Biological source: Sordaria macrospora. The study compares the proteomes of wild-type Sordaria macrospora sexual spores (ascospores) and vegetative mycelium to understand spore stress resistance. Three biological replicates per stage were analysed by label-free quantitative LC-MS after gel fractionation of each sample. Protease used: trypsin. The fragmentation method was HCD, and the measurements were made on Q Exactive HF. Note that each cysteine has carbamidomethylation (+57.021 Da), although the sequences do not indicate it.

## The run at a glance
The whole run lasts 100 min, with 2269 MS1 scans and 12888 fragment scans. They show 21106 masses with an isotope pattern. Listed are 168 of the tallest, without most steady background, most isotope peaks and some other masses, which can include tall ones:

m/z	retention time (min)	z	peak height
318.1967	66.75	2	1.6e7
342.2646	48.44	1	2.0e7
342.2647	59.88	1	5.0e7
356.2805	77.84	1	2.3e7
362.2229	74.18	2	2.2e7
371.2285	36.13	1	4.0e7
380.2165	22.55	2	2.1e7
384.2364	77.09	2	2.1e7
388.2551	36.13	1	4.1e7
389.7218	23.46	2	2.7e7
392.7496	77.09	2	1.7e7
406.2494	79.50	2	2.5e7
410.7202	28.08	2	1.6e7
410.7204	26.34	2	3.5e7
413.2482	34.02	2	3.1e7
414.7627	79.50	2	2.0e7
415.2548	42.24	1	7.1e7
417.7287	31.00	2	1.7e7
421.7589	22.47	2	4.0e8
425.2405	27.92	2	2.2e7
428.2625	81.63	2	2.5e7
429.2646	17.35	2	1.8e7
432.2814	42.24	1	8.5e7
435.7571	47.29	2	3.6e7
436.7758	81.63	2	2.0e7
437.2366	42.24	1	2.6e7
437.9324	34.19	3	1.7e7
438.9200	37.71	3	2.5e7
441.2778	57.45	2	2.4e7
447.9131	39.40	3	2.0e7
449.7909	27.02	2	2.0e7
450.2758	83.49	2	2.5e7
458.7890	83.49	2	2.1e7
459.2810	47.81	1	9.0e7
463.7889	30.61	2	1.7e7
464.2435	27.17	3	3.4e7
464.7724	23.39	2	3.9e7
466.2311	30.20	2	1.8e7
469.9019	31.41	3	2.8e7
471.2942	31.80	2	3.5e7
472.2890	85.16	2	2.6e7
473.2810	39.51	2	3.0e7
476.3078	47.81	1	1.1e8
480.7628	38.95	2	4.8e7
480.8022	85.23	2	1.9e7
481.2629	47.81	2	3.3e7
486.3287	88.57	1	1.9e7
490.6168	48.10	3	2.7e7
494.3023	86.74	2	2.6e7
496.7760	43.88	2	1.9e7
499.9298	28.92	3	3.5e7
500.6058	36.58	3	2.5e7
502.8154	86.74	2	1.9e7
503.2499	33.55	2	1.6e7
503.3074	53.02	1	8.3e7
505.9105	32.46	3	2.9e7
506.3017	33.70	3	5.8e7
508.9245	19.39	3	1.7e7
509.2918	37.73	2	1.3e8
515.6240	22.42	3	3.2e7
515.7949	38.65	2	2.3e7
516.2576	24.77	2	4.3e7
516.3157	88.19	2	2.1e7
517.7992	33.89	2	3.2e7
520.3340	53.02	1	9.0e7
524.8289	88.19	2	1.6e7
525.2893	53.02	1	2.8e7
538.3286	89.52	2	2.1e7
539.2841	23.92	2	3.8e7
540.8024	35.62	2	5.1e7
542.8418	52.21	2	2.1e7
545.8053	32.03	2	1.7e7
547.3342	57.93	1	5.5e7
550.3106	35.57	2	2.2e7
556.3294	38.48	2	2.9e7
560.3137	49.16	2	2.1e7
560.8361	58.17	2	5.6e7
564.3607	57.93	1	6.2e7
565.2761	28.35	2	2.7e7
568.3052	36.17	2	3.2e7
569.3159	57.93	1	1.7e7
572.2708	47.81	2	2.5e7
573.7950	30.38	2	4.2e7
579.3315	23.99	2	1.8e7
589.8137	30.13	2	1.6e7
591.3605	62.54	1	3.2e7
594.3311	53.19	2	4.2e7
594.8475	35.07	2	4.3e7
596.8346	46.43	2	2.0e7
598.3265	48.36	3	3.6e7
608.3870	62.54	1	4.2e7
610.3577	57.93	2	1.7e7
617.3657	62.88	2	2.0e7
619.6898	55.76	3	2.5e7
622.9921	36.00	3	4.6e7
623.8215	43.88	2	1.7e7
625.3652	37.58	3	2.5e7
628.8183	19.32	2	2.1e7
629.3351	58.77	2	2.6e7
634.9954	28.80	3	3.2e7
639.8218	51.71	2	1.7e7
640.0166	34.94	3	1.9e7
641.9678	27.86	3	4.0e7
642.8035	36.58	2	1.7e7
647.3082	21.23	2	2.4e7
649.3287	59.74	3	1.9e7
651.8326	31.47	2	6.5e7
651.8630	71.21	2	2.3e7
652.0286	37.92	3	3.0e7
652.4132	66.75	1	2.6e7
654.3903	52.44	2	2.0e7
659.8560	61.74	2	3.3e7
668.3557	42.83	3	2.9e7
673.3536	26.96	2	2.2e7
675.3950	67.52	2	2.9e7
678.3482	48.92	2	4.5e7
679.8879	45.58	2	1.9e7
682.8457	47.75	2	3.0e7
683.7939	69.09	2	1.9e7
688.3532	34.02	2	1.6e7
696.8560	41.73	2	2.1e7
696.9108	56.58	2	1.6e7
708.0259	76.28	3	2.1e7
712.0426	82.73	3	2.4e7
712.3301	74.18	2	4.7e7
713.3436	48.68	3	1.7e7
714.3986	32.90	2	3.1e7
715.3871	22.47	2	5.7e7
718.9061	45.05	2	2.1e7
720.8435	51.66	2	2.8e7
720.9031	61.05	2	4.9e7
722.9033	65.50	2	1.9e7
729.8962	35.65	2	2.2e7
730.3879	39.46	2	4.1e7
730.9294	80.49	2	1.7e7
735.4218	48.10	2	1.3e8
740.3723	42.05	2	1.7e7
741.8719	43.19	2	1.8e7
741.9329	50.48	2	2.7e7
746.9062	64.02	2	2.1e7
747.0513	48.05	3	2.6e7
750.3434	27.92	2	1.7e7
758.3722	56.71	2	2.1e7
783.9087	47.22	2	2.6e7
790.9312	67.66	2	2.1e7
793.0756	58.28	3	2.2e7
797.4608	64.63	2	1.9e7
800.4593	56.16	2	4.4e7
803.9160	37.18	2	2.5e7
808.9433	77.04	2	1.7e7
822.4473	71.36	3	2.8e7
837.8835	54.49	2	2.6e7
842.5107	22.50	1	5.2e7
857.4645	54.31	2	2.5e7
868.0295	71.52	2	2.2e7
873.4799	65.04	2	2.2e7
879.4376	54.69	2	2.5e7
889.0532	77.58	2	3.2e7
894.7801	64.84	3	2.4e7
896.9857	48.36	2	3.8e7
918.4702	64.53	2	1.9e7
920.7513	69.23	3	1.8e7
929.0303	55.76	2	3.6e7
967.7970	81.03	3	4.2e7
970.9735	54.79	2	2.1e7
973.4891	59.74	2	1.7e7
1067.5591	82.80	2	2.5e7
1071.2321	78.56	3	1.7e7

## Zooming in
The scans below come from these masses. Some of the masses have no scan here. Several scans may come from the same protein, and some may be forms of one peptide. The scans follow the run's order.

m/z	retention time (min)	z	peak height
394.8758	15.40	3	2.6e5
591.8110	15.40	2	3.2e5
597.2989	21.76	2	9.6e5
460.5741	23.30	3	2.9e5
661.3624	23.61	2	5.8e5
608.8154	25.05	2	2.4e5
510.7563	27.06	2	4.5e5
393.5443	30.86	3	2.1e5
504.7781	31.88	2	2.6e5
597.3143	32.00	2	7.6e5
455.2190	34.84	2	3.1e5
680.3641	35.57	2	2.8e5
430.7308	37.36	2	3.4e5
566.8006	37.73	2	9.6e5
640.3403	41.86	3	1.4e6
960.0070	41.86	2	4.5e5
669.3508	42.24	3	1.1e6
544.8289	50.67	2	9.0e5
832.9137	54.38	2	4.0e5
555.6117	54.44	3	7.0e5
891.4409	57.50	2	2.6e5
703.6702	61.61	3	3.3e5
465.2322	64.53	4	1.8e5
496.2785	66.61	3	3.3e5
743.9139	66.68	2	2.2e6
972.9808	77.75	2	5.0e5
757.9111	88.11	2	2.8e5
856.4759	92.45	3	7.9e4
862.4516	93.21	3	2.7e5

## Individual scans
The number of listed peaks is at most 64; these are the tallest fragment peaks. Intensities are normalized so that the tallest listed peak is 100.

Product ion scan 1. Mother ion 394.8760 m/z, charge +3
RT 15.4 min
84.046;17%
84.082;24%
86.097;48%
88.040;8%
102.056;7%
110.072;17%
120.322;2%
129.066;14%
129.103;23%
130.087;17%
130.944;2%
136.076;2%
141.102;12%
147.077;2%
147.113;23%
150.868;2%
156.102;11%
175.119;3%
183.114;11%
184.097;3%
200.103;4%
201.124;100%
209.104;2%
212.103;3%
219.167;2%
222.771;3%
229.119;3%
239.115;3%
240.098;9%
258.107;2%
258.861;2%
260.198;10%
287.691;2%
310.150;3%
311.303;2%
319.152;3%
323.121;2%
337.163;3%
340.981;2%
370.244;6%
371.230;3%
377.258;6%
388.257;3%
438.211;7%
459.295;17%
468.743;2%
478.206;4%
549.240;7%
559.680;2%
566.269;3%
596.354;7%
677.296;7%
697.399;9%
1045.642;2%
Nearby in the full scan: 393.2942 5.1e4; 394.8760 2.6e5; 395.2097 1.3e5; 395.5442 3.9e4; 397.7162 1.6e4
Assignment: DLEQTHAQIK, probability 0.99
Peak labels: 84.046 (E-H2O immonium), 84.082 (K-NH3 immonium), 86.097 (L/I immonium), 88.040 (a1), 102.056 (E immonium), 110.072 (H immonium), 129.103 (y1-H2O), 130.087 (y1-NH3), 147.113 (y1), 200.103 (int AQ), 201.124 (a2), 209.104 (int HA), 229.119 (b2), 239.115 (int TH), 240.098 (int EQ-H2O), 258.107 (int EQ), 260.198 (y2), 310.150 (int THA), 337.163 (int HAQ), 370.244 (y3-H2O), 371.230 (y3-NH3), 388.257 (y3), 438.211 (int QTHA), 459.295 (y4), 596.354 (y5), 697.399 (y6)

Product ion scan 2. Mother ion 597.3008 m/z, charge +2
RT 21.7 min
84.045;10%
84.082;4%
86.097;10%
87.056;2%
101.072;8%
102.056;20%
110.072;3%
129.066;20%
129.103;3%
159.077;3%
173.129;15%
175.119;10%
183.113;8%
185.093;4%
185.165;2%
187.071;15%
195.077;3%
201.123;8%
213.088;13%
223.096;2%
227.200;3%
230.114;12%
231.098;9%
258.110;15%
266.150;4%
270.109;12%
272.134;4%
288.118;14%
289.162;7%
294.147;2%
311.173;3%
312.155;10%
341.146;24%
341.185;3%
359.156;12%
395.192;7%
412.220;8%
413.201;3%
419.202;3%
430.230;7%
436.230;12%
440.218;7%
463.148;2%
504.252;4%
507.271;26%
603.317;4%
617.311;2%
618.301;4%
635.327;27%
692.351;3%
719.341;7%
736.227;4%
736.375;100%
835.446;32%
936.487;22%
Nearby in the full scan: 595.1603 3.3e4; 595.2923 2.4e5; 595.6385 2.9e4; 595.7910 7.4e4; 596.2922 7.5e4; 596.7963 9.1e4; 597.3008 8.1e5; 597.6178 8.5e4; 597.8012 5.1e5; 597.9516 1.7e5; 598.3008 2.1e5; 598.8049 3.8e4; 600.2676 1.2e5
Assignment: AGETVTQAFNR, probability 0.99
Peak labels: 84.045 (E-H2O immonium), 87.056 (N immonium), 101.072 (a2), 102.056 (E immonium), 129.066 (b2), 159.077 (int GE-CO), 173.129 (int TV-CO), 175.119 (y1), 183.113 (int TV-H2O), 187.071 (int GE), 201.123 (int TV), 213.088 (int ET-H2O), 230.114 (a3), 231.098 (int ET), 258.110 (b3), 270.109 (int GET-H2O), 272.134 (y2-NH3), 288.118 (int GET), 289.162 (y2), 341.146 (b4-H2O), 359.156 (b4), 419.202 (y3-NH3), 430.230 (int TVTQ), 436.230 (y3), 440.218 (b5-H2O), 507.271 (y4), 618.301 (y5-NH3), 635.327 (y5), 719.341 (y6-NH3), 736.375 (y6), 835.446 (y7), 936.487 (y8)

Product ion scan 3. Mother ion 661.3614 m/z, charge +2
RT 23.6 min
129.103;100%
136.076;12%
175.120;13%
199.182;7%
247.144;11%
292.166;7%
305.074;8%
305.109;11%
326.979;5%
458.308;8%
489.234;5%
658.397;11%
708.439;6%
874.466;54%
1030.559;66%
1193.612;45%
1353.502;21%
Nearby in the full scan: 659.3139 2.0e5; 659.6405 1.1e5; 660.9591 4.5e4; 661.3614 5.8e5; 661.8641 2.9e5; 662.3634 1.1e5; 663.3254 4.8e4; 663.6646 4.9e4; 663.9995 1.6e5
Assignment: KYGVSEAEVALR, probability 0.99
Peak labels: 136.076 (Y immonium), 175.120 (y1), 292.166 (b2), 458.308 (y4), 658.397 (y6), 874.466 (y8), 1030.559 (y10), 1193.612 (y11)

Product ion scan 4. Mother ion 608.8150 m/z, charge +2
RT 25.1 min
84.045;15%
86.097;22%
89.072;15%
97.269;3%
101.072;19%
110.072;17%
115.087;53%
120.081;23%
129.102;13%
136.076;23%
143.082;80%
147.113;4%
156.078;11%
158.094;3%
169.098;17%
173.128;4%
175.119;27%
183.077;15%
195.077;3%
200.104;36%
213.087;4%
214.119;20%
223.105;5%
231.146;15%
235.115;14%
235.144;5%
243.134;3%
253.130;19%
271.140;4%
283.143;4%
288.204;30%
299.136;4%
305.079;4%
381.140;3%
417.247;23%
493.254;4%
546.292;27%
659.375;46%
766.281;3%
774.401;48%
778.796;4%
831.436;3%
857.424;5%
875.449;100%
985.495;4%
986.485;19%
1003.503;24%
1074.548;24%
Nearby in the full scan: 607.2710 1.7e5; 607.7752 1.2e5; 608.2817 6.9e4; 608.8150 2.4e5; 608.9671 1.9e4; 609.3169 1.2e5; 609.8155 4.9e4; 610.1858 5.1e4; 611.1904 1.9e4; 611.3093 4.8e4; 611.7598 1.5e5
Assignment: AAAQTDLEELR, probability 0.99
Peak labels: 84.045 (E-H2O immonium), 86.097 (L/I immonium), 101.072 (Q immonium), 115.087 (a2), 143.082 (b2), 158.094 (y1-NH3), 175.119 (y1), 200.104 (int AQ), 214.119 (b3), 243.134 (int LE), 271.140 (int AAQ), 288.204 (y2), 417.247 (y3), 493.254 (y8-H2O 2+), 546.292 (y4), 659.375 (y5), 774.401 (y6), 875.449 (y7), 985.495 (y8-H2O), 986.485 (y8-NH3), 1003.503 (y8), 1074.548 (y9)

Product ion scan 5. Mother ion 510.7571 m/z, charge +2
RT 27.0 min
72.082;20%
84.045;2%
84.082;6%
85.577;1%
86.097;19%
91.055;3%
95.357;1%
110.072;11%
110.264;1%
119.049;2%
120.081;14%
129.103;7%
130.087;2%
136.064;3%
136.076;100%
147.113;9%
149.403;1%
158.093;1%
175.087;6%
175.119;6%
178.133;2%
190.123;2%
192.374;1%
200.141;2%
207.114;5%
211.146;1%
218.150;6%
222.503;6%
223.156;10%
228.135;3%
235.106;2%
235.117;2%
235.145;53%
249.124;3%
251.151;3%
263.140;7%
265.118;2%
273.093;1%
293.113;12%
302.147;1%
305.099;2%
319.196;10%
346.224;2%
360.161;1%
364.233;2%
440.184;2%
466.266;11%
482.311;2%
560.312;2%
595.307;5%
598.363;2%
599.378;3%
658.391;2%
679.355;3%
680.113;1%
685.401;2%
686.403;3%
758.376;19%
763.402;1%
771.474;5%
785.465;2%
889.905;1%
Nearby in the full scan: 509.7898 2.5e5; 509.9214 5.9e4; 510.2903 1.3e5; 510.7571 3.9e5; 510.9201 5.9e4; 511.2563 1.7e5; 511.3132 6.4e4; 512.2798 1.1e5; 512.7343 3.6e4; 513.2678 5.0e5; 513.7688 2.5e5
Assignment: YVYEFTAK, probability 0.99
Peak labels: 72.082 (V immonium), 84.045 (E-H2O immonium), 84.082 (K-NH3 immonium), 120.081 (F immonium), 129.103 (y1-H2O), 130.087 (y1-NH3), 136.076 (Y immonium), 147.113 (y1), 200.141 (y2-H2O), 218.150 (y2), 235.145 (a2), 249.124 (int FT), 263.140 (b2), 265.118 (int YE-CO), 293.113 (int YE), 319.196 (y3), 440.184 (int YEF), 466.266 (y4), 595.307 (y5), 758.376 (y6)

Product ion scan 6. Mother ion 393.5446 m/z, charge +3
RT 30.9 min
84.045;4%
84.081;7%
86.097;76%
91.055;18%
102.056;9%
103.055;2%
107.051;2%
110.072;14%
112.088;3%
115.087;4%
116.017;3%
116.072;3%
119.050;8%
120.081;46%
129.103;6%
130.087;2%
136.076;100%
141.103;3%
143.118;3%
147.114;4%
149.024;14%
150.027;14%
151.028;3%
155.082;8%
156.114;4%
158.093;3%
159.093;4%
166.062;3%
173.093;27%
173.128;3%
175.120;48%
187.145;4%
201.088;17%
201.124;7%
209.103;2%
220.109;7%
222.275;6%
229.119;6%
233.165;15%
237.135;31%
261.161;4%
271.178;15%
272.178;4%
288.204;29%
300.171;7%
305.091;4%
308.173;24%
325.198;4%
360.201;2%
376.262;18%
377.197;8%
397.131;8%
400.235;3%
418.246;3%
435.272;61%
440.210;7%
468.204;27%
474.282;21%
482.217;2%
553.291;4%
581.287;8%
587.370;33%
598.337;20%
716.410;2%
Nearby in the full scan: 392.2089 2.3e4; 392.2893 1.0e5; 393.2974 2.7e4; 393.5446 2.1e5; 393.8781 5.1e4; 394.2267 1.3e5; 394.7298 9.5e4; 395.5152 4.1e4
Assignment: VHACLYFIR, probability 0.99
Peak labels: 86.097 (L/I immonium), 110.072 (H immonium), 112.088 (R-NH3 immonium), 120.081 (F immonium), 136.076 (Y immonium), 158.093 (y1-NH3), 175.120 (y1), 209.103 (int HA), 233.165 (int FI-CO), 237.135 (b2), 261.161 (int FI), 271.178 (y2-NH3), 288.204 (y2), 308.173 (b3), 418.246 (y3-NH3), 435.272 (y3), 440.210 (a4), 468.204 (b4), 482.217 (int HACL), 553.291 (a5), 581.287 (b5), 598.337 (y4)

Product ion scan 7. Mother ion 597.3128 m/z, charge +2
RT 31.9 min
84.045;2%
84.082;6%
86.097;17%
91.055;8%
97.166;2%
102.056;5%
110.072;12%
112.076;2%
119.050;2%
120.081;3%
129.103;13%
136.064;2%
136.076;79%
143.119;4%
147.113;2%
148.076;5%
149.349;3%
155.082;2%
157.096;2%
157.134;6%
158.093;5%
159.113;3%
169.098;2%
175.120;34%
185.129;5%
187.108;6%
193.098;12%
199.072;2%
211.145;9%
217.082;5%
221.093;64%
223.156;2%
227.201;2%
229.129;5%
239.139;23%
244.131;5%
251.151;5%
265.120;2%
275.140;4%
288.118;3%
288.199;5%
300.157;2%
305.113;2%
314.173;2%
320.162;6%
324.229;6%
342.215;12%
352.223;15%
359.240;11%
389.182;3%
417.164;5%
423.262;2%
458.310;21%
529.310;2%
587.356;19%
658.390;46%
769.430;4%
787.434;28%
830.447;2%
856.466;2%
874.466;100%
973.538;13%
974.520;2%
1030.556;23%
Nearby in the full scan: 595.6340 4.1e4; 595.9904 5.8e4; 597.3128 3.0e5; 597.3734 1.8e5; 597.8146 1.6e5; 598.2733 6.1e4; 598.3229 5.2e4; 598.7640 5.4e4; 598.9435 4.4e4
Against scan 3, the neutral mass is about 128.10 Da lighter. Shared peaks include scan 3's y1, y4, y6, y8 and y10.
Assignment: YGVSEAEVALR, probability 0.99
Peak labels: 84.045 (E-H2O immonium), 86.097 (L/I immonium), 102.056 (E immonium), 129.103 (int GV-CO), 136.076 (Y immonium), 157.096 (int GV), 157.134 (int AL-CO), 158.093 (y1-NH3), 159.113 (int VS-CO), 169.098 (int VS-H2O), 175.120 (y1), 185.129 (int AL), 187.108 (int VS), 193.098 (a2), 199.072 (int SE-H2O), 217.082 (int SE), 221.093 (b2), 244.131 (int GVS), 288.118 (int SEA), 300.157 (int AEV), 320.162 (b3), 342.215 (y3-NH3), 359.240 (y3), 389.182 (b4-H2O), 417.164 (int SEAE), 458.310 (y4), 587.356 (y5), 658.390 (y6), 769.430 (y7-H2O), 787.434 (y7), 874.466 (y8), 973.538 (y9), 1030.556 (y10)

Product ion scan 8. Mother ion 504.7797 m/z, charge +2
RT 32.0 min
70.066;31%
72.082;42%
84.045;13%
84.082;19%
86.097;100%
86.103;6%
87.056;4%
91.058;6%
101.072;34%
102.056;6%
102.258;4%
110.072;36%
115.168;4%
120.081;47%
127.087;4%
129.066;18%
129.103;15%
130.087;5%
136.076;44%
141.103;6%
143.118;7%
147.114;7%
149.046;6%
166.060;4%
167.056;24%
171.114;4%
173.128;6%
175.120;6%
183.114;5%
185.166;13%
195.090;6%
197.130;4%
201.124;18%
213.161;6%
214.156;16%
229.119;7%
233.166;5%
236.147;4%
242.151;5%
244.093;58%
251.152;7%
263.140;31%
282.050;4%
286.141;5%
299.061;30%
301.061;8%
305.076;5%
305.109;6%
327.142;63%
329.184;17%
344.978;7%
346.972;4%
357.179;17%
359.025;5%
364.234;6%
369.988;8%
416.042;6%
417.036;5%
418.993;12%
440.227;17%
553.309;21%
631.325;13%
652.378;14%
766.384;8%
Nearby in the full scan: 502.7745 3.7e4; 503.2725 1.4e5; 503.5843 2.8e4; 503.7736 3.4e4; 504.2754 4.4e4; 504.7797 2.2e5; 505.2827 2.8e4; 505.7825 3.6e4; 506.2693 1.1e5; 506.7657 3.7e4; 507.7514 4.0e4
Assignment: AGDLVLIHGN, probability 0.99
Peak labels: 72.082 (V immonium), 86.097 (L/I immonium), 87.056 (N immonium), 101.072 (a2), 110.072 (H immonium), 129.066 (b2), 185.166 (int LV-CO), 195.090 (int HG), 201.124 (int DL-CO), 213.161 (int LV), 229.119 (int DL), 244.093 (b3), 251.152 (int IH), 286.141 (int GDL), 327.142 (y3), 329.184 (a4), 357.179 (b4), 364.234 (int LIH), 440.227 (y4), 553.309 (y5), 652.378 (y6)

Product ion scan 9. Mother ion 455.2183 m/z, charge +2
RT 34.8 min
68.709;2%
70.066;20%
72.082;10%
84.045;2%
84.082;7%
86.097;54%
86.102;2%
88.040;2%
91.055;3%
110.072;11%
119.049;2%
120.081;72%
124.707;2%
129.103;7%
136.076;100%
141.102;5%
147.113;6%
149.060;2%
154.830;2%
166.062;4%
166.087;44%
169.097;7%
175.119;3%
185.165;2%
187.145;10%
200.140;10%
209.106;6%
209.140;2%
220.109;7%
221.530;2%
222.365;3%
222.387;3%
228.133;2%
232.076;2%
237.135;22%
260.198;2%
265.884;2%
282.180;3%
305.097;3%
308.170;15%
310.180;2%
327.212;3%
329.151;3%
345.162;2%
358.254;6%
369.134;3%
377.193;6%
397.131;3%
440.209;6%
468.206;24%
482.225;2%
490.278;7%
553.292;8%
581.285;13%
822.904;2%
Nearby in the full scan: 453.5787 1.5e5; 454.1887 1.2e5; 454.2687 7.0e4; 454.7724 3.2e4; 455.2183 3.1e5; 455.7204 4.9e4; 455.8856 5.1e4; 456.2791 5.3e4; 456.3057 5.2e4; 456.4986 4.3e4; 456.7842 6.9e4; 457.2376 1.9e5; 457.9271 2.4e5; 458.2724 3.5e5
Compared with scan 6, this peptide measures about 269.19 Da lighter. The peaks in common include scan 6's b2, b3, b4 and b5. Shifted by that mass: scan 6's y3 to 166.087 (y1 here), y4 to 329.151 (y2 here).
Assignment: VHACLYF, probability 0.95
Peak labels: 72.082 (V immonium), 86.097 (L/I immonium), 110.072 (H immonium), 120.081 (F immonium), 136.076 (Y immonium), 166.087 (y1), 209.106 (int HA), 209.140 (a2), 232.076 (int AC), 237.135 (b2), 308.170 (b3), 329.151 (y2), 345.162 (int ACL), 369.134 (int HAC), 440.209 (a4), 468.206 (b4), 553.292 (a5), 581.285 (b5)

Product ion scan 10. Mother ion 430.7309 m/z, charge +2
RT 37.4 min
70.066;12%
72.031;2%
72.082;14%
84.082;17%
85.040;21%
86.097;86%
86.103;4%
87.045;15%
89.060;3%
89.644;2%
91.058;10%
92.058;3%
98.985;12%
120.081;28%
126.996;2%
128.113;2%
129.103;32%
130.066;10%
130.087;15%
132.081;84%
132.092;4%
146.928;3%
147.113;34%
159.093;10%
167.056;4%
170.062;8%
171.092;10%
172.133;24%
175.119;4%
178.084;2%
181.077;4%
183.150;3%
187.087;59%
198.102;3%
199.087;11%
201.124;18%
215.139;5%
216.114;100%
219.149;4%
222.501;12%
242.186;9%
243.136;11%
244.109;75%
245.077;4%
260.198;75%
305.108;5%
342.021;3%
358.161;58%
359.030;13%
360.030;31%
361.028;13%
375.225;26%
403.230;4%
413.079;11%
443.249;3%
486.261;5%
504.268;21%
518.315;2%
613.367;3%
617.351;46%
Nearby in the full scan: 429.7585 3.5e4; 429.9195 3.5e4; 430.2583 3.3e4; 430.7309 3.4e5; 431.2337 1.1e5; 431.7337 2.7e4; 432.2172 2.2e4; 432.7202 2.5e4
Assignment: GWIEDLK, probability 0.99
Peak labels: 84.082 (K-NH3 immonium), 86.097 (L/I immonium), 129.103 (y1-H2O), 130.087 (y1-NH3), 147.113 (y1), 159.093 (W immonium), 215.139 (int IE-CO), 216.114 (a2), 242.186 (y2-H2O), 243.136 (int IE), 244.109 (b2), 245.077 (int ED), 260.198 (y2), 358.161 (int IED), 375.225 (y3), 486.261 (y4-H2O), 504.268 (y4), 617.351 (y5)

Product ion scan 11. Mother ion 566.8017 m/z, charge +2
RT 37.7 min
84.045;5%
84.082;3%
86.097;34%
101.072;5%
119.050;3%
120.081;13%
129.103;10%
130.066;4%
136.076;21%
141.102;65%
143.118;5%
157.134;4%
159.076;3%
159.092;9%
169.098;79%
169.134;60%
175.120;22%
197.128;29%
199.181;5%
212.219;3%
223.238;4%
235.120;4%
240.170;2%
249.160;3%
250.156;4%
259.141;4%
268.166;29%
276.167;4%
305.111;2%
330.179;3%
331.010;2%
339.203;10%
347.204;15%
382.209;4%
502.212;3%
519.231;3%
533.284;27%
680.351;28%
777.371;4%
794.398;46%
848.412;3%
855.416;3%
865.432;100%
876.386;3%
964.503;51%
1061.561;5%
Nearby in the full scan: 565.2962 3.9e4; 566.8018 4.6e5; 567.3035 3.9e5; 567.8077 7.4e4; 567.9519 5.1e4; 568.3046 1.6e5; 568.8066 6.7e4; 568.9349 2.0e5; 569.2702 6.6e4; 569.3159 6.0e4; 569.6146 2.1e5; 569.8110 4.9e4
Assignment: APVANFWATR, probability 0.99
Peak labels: 120.081 (F immonium), 141.102 (a2), 159.092 (W immonium), 169.098 (b2), 169.134 (int PV-CO), 175.120 (y1), 197.128 (int PV), 240.170 (a3), 250.156 (b3-H2O), 259.141 (y2-NH3), 268.166 (b3), 276.167 (y2), 330.179 (y3-NH3), 339.203 (b4), 347.204 (y3), 382.209 (int PVAN), 533.284 (y4), 680.351 (y5), 777.371 (y6-NH3), 794.398 (y6), 848.412 (y7-NH3), 865.432 (y7), 964.503 (y8), 1061.561 (y9)

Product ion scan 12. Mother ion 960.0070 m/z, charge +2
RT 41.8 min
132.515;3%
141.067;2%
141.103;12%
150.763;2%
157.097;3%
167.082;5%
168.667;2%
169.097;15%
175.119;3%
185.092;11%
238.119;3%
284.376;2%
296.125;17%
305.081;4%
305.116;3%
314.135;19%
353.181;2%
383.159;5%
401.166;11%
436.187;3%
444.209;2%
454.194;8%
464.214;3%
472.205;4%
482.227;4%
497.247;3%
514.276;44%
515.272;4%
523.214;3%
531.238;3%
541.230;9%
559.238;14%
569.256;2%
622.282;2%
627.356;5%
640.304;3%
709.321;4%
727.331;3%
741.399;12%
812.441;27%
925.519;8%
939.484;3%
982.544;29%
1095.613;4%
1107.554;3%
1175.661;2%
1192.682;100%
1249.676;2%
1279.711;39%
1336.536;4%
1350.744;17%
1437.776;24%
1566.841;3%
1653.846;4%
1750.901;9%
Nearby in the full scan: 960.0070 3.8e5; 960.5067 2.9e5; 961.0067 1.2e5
Assignment: PAPSESASPIGIANLPNQR, probability 0.99
Peak labels: 141.103 (a2), 157.097 (int PS-CO), 167.082 (int PS-H2O), 169.097 (b2), 175.119 (y1), 185.092 (int PS), 296.125 (int PSE-H2O), 314.135 (int PSE), 353.181 (b4), 401.166 (int PSES), 464.214 (b5-H2O), 472.205 (int PSESA), 482.227 (b5), 497.247 (y4-NH3), 514.276 (y4), 559.238 (int PSESAS), 569.256 (b6), 622.282 (b7-H2O), 627.356 (y5), 640.304 (b7), 709.321 (b8-H2O), 727.331 (b8), 741.399 (y6), 812.441 (y7), 925.519 (y8), 982.544 (y9), 1095.613 (y10), 1107.554 (b12), 1175.661 (y11-NH3), 1192.682 (y11), 1279.711 (y12), 1350.744 (y13), 1437.776 (y14), 1566.841 (y15), 1653.846 (y16), 1750.901 (y17)

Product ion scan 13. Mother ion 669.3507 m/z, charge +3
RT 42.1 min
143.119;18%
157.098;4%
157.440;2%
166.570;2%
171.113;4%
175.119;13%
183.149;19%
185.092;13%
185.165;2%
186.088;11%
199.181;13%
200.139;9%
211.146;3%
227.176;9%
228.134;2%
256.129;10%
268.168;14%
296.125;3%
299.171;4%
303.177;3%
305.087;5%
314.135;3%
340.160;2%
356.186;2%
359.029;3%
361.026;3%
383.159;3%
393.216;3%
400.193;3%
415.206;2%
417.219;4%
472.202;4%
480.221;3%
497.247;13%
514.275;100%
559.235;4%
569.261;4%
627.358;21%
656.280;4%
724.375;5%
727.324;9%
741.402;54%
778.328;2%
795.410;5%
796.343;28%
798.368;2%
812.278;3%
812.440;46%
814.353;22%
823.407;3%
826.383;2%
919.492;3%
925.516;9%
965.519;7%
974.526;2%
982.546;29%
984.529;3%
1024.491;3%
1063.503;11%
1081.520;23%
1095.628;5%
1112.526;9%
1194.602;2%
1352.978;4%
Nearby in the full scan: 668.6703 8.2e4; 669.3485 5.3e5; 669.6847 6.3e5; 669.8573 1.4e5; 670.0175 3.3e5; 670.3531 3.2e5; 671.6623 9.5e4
Against scan 12, this peptide measures about 87.03 Da heavier. Shared peaks include that scan's y1, y4, y5, y6, y7, y8, y9 and y10. Shifted by that mass: scan 12's b2 to 256.129 (b3 here), b5 to 569.261 (b6 here), b6 to 656.280 (b7 here), b7 to 727.324 (b8 here), b8 to 814.353 (b9 here).
Assignment: SPAPSESASPIGIANLPNQR, probability 0.99
Peak labels: 143.119 (int IG-CO), 157.098 (a2), 171.113 (int IG), 175.119 (y1), 183.149 (int PI-CO), 185.092 (b2), 186.088 (int AN), 211.146 (int PI), 228.134 (a3), 256.129 (b3), 268.168 (int PIG), 296.125 (int PSE-H2O), 299.171 (int IAN), 303.177 (y2), 314.135 (int PSE), 340.160 (int PNQ), 400.193 (y3-NH3), 417.219 (y3), 472.202 (int PSESA), 497.247 (y4-NH3), 514.275 (y4), 559.235 (int PSESAS), 569.261 (b6), 627.358 (y5), 656.280 (b7), 724.375 (y6-NH3), 727.324 (b8), 741.402 (y6), 795.410 (y7-NH3), 796.343 (b9-H2O), 812.440 (y7), 814.353 (b9), 925.516 (y8), 965.519 (y9-NH3), 982.546 (y9), 1024.491 (b11), 1063.503 (b12-H2O), 1081.520 (b12), 1095.628 (y10), 1194.602 (b13)

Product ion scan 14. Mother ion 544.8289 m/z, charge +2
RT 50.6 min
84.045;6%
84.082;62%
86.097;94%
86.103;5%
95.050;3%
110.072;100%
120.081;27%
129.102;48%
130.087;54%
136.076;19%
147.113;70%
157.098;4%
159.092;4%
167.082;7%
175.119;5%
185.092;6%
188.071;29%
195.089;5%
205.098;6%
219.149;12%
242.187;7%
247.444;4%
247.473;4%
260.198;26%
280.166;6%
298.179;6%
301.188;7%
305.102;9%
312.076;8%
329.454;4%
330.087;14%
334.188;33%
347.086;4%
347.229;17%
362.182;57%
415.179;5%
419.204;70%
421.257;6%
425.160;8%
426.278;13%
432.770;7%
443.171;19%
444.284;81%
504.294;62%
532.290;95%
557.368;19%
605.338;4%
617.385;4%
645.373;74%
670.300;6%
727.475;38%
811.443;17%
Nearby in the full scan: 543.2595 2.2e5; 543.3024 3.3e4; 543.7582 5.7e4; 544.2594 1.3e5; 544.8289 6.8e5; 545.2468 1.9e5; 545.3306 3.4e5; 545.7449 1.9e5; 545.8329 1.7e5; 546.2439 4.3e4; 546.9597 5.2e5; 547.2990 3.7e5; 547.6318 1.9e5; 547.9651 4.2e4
Assignment: (pyro)-QLHGIIPSLK, probability 0.99
Peak labels: 84.045 (a1), 84.082 (K-NH3 immonium), 86.097 (L/I immonium), 110.072 (H immonium), 129.102 (y1-H2O), 130.087 (y1-NH3), 147.113 (y1), 157.098 (int PS-CO), 167.082 (int PS-H2O), 185.092 (int PS), 195.089 (int HG), 242.187 (y2-H2O), 260.198 (y2), 280.166 (int IPS-H2O), 298.179 (int IPS), 334.188 (a3), 347.229 (y3), 362.182 (b3), 419.204 (b4), 421.257 (int LHGI), 432.770 (y8 2+), 444.284 (y4), 504.294 (a5), 532.290 (b5), 557.368 (y5), 645.373 (b6), 727.475 (y7), 811.443 (b8-H2O)

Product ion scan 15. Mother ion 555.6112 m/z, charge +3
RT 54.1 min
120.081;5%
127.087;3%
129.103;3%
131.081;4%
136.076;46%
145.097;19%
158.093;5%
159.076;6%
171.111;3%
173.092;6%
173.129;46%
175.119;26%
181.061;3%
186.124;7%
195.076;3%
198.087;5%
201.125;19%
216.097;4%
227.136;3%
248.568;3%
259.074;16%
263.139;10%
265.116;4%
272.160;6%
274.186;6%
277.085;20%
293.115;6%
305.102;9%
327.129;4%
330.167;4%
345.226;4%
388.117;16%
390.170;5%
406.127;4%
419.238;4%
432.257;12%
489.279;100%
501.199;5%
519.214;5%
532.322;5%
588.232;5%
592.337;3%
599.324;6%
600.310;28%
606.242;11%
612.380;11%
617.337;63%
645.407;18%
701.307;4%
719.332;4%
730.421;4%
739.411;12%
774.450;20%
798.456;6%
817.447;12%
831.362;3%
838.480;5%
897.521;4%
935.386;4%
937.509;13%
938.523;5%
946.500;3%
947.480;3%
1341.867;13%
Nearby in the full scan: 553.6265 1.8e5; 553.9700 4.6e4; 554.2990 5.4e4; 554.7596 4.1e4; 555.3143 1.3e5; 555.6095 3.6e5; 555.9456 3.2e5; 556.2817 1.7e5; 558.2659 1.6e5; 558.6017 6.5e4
Assignment: SLEM(ox)ELESLQGSAVR, probability 0.99
Peak labels: 131.081 (int SA-CO), 158.093 (y1-NH3), 159.076 (int SA), 171.111 (int AV), 173.129 (a2), 175.119 (y1), 198.087 (int GSA-H2O), 201.125 (b2), 216.097 (int GSA), 259.074 (int EM(ox)-H2O), 274.186 (y2), 277.085 (int EM(ox)), 330.167 (b3), 345.226 (y3), 388.117 (int EM(ox)E-H2O), 390.170 (int LEM(ox)), 406.127 (int EM(ox)E), 432.257 (y4), 489.279 (y5), 519.214 (int LEM(ox)E), 588.232 (b5-H2O), 599.324 (y6-H2O), 600.310 (y6-NH3), 606.242 (b5), 617.337 (y6), 701.307 (b6-H2O), 719.332 (b6), 730.421 (y7), 817.447 (y8), 935.386 (b8), 946.500 (y9)

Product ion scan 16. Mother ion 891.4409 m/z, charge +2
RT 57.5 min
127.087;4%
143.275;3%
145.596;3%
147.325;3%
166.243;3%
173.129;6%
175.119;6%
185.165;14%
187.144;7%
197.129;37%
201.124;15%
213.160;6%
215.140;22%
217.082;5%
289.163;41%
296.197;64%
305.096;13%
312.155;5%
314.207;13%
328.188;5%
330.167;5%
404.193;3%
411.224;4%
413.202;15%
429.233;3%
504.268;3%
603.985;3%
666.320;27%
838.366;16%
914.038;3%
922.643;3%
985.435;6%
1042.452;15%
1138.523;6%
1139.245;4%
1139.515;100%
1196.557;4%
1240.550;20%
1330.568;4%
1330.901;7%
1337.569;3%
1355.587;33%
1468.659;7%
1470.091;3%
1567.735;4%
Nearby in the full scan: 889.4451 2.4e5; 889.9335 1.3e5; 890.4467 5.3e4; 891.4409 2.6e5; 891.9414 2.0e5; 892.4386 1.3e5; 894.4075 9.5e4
Assignment: LTVIDTPGFGDYVN(deam)NR, probability 0.95
Peak labels: 173.129 (int TV-CO), 175.119 (y1), 185.165 (int VI-CO), 187.144 (a2), 197.129 (b2-H2O), 201.124 (int TV), 213.160 (int VI), 215.140 (b2), 217.082 (int DT), 289.163 (y2), 296.197 (b3-H2O), 312.155 (int IDT-H2O), 314.207 (b3), 328.188 (int VID), 330.167 (int IDT), 404.193 (y3), 429.233 (int TVID), 666.320 (y5), 838.366 (y7), 985.435 (y8), 1042.452 (y9), 1139.515 (y10), 1240.550 (y11), 1337.569 (y12-H2O), 1355.587 (y12), 1468.659 (y13), 1567.735 (y14)

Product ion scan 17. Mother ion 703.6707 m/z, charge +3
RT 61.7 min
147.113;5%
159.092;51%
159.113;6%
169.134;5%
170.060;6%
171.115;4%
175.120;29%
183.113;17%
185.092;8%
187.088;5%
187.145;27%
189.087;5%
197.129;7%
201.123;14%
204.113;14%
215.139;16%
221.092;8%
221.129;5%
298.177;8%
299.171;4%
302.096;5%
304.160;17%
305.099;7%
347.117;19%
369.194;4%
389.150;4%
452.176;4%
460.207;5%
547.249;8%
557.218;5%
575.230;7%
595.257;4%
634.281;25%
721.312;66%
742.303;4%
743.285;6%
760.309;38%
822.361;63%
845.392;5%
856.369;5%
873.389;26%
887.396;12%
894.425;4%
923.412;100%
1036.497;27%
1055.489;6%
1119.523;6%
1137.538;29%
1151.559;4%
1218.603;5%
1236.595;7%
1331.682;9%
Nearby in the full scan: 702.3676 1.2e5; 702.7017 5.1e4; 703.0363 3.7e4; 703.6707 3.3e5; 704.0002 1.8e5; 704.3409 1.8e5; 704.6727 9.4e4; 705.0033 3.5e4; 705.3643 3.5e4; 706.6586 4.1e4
Assignment: WCLDQGIVTLTTSSNEER, probability 0.99
Peak labels: 159.092 (W immonium), 171.115 (int GI), 175.120 (y1), 183.113 (int VT-H2O), 187.145 (int TL-CO), 189.087 (int TS), 197.129 (int TL-H2O), 201.123 (int VT), 215.139 (int TL), 299.171 (int QGI), 304.160 (y2), 347.117 (b2), 389.150 (int CLD), 460.207 (b3), 547.249 (y4), 557.218 (b4-H2O), 575.230 (b4), 634.281 (y5), 721.312 (y6), 742.303 (b6-H2O), 743.285 (b6-NH3), 760.309 (b6), 822.361 (y7), 856.369 (b7-NH3), 873.389 (b7), 923.412 (y8), 1036.497 (y9), 1055.489 (b9-H2O), 1119.523 (y10-H2O), 1137.538 (y10), 1218.603 (y11-H2O), 1236.595 (y11), 1331.682 (y12-H2O)

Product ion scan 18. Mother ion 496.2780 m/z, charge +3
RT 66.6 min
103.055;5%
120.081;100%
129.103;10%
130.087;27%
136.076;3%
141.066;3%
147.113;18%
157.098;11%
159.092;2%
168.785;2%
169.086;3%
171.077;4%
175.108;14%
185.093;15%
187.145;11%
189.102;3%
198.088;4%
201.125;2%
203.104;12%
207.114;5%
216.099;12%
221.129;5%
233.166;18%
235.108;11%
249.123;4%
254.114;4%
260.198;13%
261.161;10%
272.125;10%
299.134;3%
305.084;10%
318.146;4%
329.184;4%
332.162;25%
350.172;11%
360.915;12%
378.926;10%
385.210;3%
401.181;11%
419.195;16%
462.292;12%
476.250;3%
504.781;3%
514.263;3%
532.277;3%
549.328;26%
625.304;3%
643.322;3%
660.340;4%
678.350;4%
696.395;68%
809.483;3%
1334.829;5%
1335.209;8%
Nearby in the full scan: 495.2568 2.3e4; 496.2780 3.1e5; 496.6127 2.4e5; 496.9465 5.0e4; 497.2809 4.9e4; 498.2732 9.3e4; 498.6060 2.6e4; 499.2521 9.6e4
Assignment: TTFINTLFSTTIK, probability 0.99
Peak labels: 120.081 (F immonium), 129.103 (y1-H2O), 130.087 (y1-NH3), 147.113 (y1), 175.108 (a2), 185.093 (b2-H2O), 198.088 (int NT-H2O), 203.104 (b2), 207.114 (int FS-CO), 216.099 (int NT), 221.129 (int TF-CO), 233.166 (int FI-CO), 235.108 (int FS), 249.123 (int TF), 260.198 (y2), 261.161 (int FI), 329.184 (int INT), 332.162 (b3-H2O), 350.172 (b3), 462.292 (y4), 476.250 (int TFIN), 549.328 (y5), 660.340 (b6-H2O), 678.350 (b6), 696.395 (y6), 809.483 (y7)

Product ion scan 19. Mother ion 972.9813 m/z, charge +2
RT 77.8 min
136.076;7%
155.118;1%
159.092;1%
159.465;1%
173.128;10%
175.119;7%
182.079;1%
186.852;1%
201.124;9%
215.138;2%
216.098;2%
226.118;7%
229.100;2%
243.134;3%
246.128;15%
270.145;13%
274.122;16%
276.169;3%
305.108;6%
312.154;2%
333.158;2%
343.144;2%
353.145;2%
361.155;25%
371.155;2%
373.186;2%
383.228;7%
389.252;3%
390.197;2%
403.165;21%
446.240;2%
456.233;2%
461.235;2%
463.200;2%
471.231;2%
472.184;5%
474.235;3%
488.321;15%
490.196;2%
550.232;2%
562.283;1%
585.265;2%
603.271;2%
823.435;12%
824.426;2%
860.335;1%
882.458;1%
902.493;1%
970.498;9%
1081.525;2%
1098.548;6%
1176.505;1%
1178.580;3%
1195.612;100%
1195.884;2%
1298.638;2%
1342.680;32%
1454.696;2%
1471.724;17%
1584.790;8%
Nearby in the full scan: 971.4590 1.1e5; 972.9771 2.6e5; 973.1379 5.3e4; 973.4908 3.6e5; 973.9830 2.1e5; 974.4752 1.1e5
Assignment: SLCLEFPQFGYDVLTR, probability 0.99
Peak labels: 136.076 (Y immonium), 173.128 (a2), 175.119 (y1), 201.124 (b2), 215.138 (int LT), 226.118 (int PQ), 243.134 (int LE), 246.128 (int LC-CO), 274.122 (int LC), 276.169 (y2), 333.158 (a3), 343.144 (b3-H2O), 361.155 (b3), 373.186 (int FPQ), 389.252 (y3), 403.165 (int CLE), 446.240 (a4), 456.233 (b4-H2O), 474.235 (b4), 488.321 (y4), 550.232 (int CLEF), 585.265 (b5-H2O), 603.271 (b5), 823.435 (y7), 970.498 (y8), 1081.525 (y9-NH3), 1098.548 (y9), 1178.580 (y10-NH3), 1195.612 (y10), 1342.680 (y11), 1454.696 (y12-NH3), 1471.724 (y12), 1584.790 (y13)

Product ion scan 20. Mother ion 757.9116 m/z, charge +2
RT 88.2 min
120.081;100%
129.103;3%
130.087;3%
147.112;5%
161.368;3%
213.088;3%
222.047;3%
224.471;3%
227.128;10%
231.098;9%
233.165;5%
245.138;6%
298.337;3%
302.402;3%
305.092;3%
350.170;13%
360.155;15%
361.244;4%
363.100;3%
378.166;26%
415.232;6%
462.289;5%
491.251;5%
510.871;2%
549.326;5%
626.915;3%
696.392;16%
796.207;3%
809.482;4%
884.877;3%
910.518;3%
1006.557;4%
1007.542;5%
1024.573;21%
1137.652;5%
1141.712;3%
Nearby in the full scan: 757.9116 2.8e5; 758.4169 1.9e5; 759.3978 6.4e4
Compared with scan 18, the neutral mass is about 28.00 Da heavier. Shared peaks include that scan's y1, y4, y5, y6 and y7. Moved by the same mass: that scan's b2 to 231.098, b3 to 378.166.
Assignment: (fo)-TTFINTLFSTTIK, probability 0.85 / other, probability 0.15
Peak labels: 120.081 (F immonium), 129.103 (y1-H2O), 130.087 (y1-NH3), 147.112 (y1), 213.088 (b2-H2O), 231.098 (b2), 350.170 (a3), 360.155 (b3-H2O), 361.244 (y3), 378.166 (b3), 462.289 (y4), 491.251 (b4), 549.326 (y5), 696.392 (y6), 809.482 (y7), 910.518 (y8), 1006.557 (y9-H2O), 1007.542 (y9-NH3), 1024.573 (y9), 1137.652 (y10)

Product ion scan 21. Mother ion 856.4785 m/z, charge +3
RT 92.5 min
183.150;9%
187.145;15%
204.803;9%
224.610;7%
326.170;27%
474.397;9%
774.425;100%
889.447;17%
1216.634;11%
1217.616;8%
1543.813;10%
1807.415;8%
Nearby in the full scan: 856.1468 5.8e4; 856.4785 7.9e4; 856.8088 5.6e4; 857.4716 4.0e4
Assignment: TIFNLVGPLANPLDVLDPAVFQGR as its M+1 isotope, probability 0.55 / other, probability 0.45
Peak labels: 187.145 (a2), 326.170 (int PLD), 774.425 (y7), 889.447 (y8), 1216.634 (y11)

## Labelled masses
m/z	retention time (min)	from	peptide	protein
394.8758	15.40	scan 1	DLEQTHAQIK	Septin-type G domain-containing protein (A0A8S9A615)
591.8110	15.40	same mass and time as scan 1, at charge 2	DLEQTHAQIK	Septin-type G domain-containing protein (A0A8S9A615)
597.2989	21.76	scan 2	AGETVTQAFNR	NADP-dependent oxidoreductase domain-containing protein (A0A8S8ZTM0)
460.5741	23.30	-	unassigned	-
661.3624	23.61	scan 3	KYGVSEAEVALR	NADP-dependent oxidoreductase domain-containing protein (A0A8S8ZTM0)
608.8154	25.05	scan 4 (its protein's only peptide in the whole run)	AAAQTDLEELR	Anthranilate phosphoribosyltransferase (A0A8S8ZID3) (rests on one peptide)
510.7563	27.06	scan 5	YVYEFTAK	BTB domain-containing protein (A0A8S8ZJ08)
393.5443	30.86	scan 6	VHACLYFIR	Septin-type G domain-containing protein (A0A8S9A615)
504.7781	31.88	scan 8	AGDLVLIHGN	Phytanoyl-CoA dioxygenase (A0A8S8ZDE0)
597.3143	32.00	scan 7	YGVSEAEVALR	NADP-dependent oxidoreductase domain-containing protein (A0A8S8ZTM0)
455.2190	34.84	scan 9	VHACLYF	Septin-type G domain-containing protein (A0A8S9A615)
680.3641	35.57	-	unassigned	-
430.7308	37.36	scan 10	GWIEDLK	Phytanoyl-CoA dioxygenase (A0A8S8ZDE0)
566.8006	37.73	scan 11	APVANFWATR	BTB domain-containing protein (A0A8S8ZJ08)
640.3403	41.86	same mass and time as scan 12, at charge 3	PAPSESASPIGIANLPNQR	Septin-type G domain-containing protein (A0A8S9A615)
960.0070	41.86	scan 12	PAPSESASPIGIANLPNQR	Septin-type G domain-containing protein (A0A8S9A615)
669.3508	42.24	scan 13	SPAPSESASPIGIANLPNQR	Septin-type G domain-containing protein (A0A8S9A615)
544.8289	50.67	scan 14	(pyro)-QLHGIIPSLK	NADP-dependent oxidoreductase domain-containing protein (A0A8S8ZTM0)
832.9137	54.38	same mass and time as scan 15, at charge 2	SLEM(ox)ELESLQGSAVR	Septin-type G domain-containing protein (A0A8S9A615)
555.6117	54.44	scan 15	SLEM(ox)ELESLQGSAVR	Septin-type G domain-containing protein (A0A8S9A615)
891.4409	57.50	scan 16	LTVIDTPGFGDYVN(deam)NR	Septin-type G domain-containing protein (A0A8S9A615)
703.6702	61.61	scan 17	WCLDQGIVTLTTSSNEER	NADP-dependent oxidoreductase domain-containing protein (A0A8S8ZTM0)
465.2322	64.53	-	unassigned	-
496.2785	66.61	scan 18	TTFINTLFSTTIK	Septin-type G domain-containing protein (A0A8S9A615)
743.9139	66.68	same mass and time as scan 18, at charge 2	TTFINTLFSTTIK	Septin-type G domain-containing protein (A0A8S9A615)
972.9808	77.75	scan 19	SLCLEFPQFGYDVLTR	BTB domain-containing protein (A0A8S8ZJ08)
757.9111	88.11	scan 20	(fo)-TTFINTLFSTTIK	Septin-type G domain-containing protein (A0A8S9A615)
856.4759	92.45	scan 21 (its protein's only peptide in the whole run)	TIFNLVGPLANPLDVLDPAVFQGR as its M+1 isotope (uncertain)	Anthranilate phosphoribosyltransferase (A0A8S8ZID3), if the peptide is right (rests on one peptide)
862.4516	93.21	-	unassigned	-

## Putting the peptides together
- Scans 1, 6, 9, 12, 13, 15, 16, 18 and 20: 8 peptides of Septin-type G domain-containing protein (SMACR_02641, A0A8S9A615). These scans cover residues 2-21, 45-57, 92-107, 141-149 and 356-380 of its 385 residues.
- Scans 2, 3, 7, 14 and 17: 5 peptides of NADP-dependent oxidoreductase domain-containing protein (SMACR_02438, A0A8S8ZTM0). These scans cover residues 19-28, 111-121 and 250-279 of its 323 residues.
- Scans 5, 11 and 19: 3 peptides of BTB domain-containing protein (SMACR_08814, A0A8S8ZJ08). These scans cover residues 205-212, 219-228 and 242-257 of its 288 residues.
- Scans 8 and 10: 2 peptides of Phytanoyl-CoA dioxygenase (SMACR_04372, A0A8S8ZDE0). These scans cover residues 132-138 and 272-281 of its 329 residues.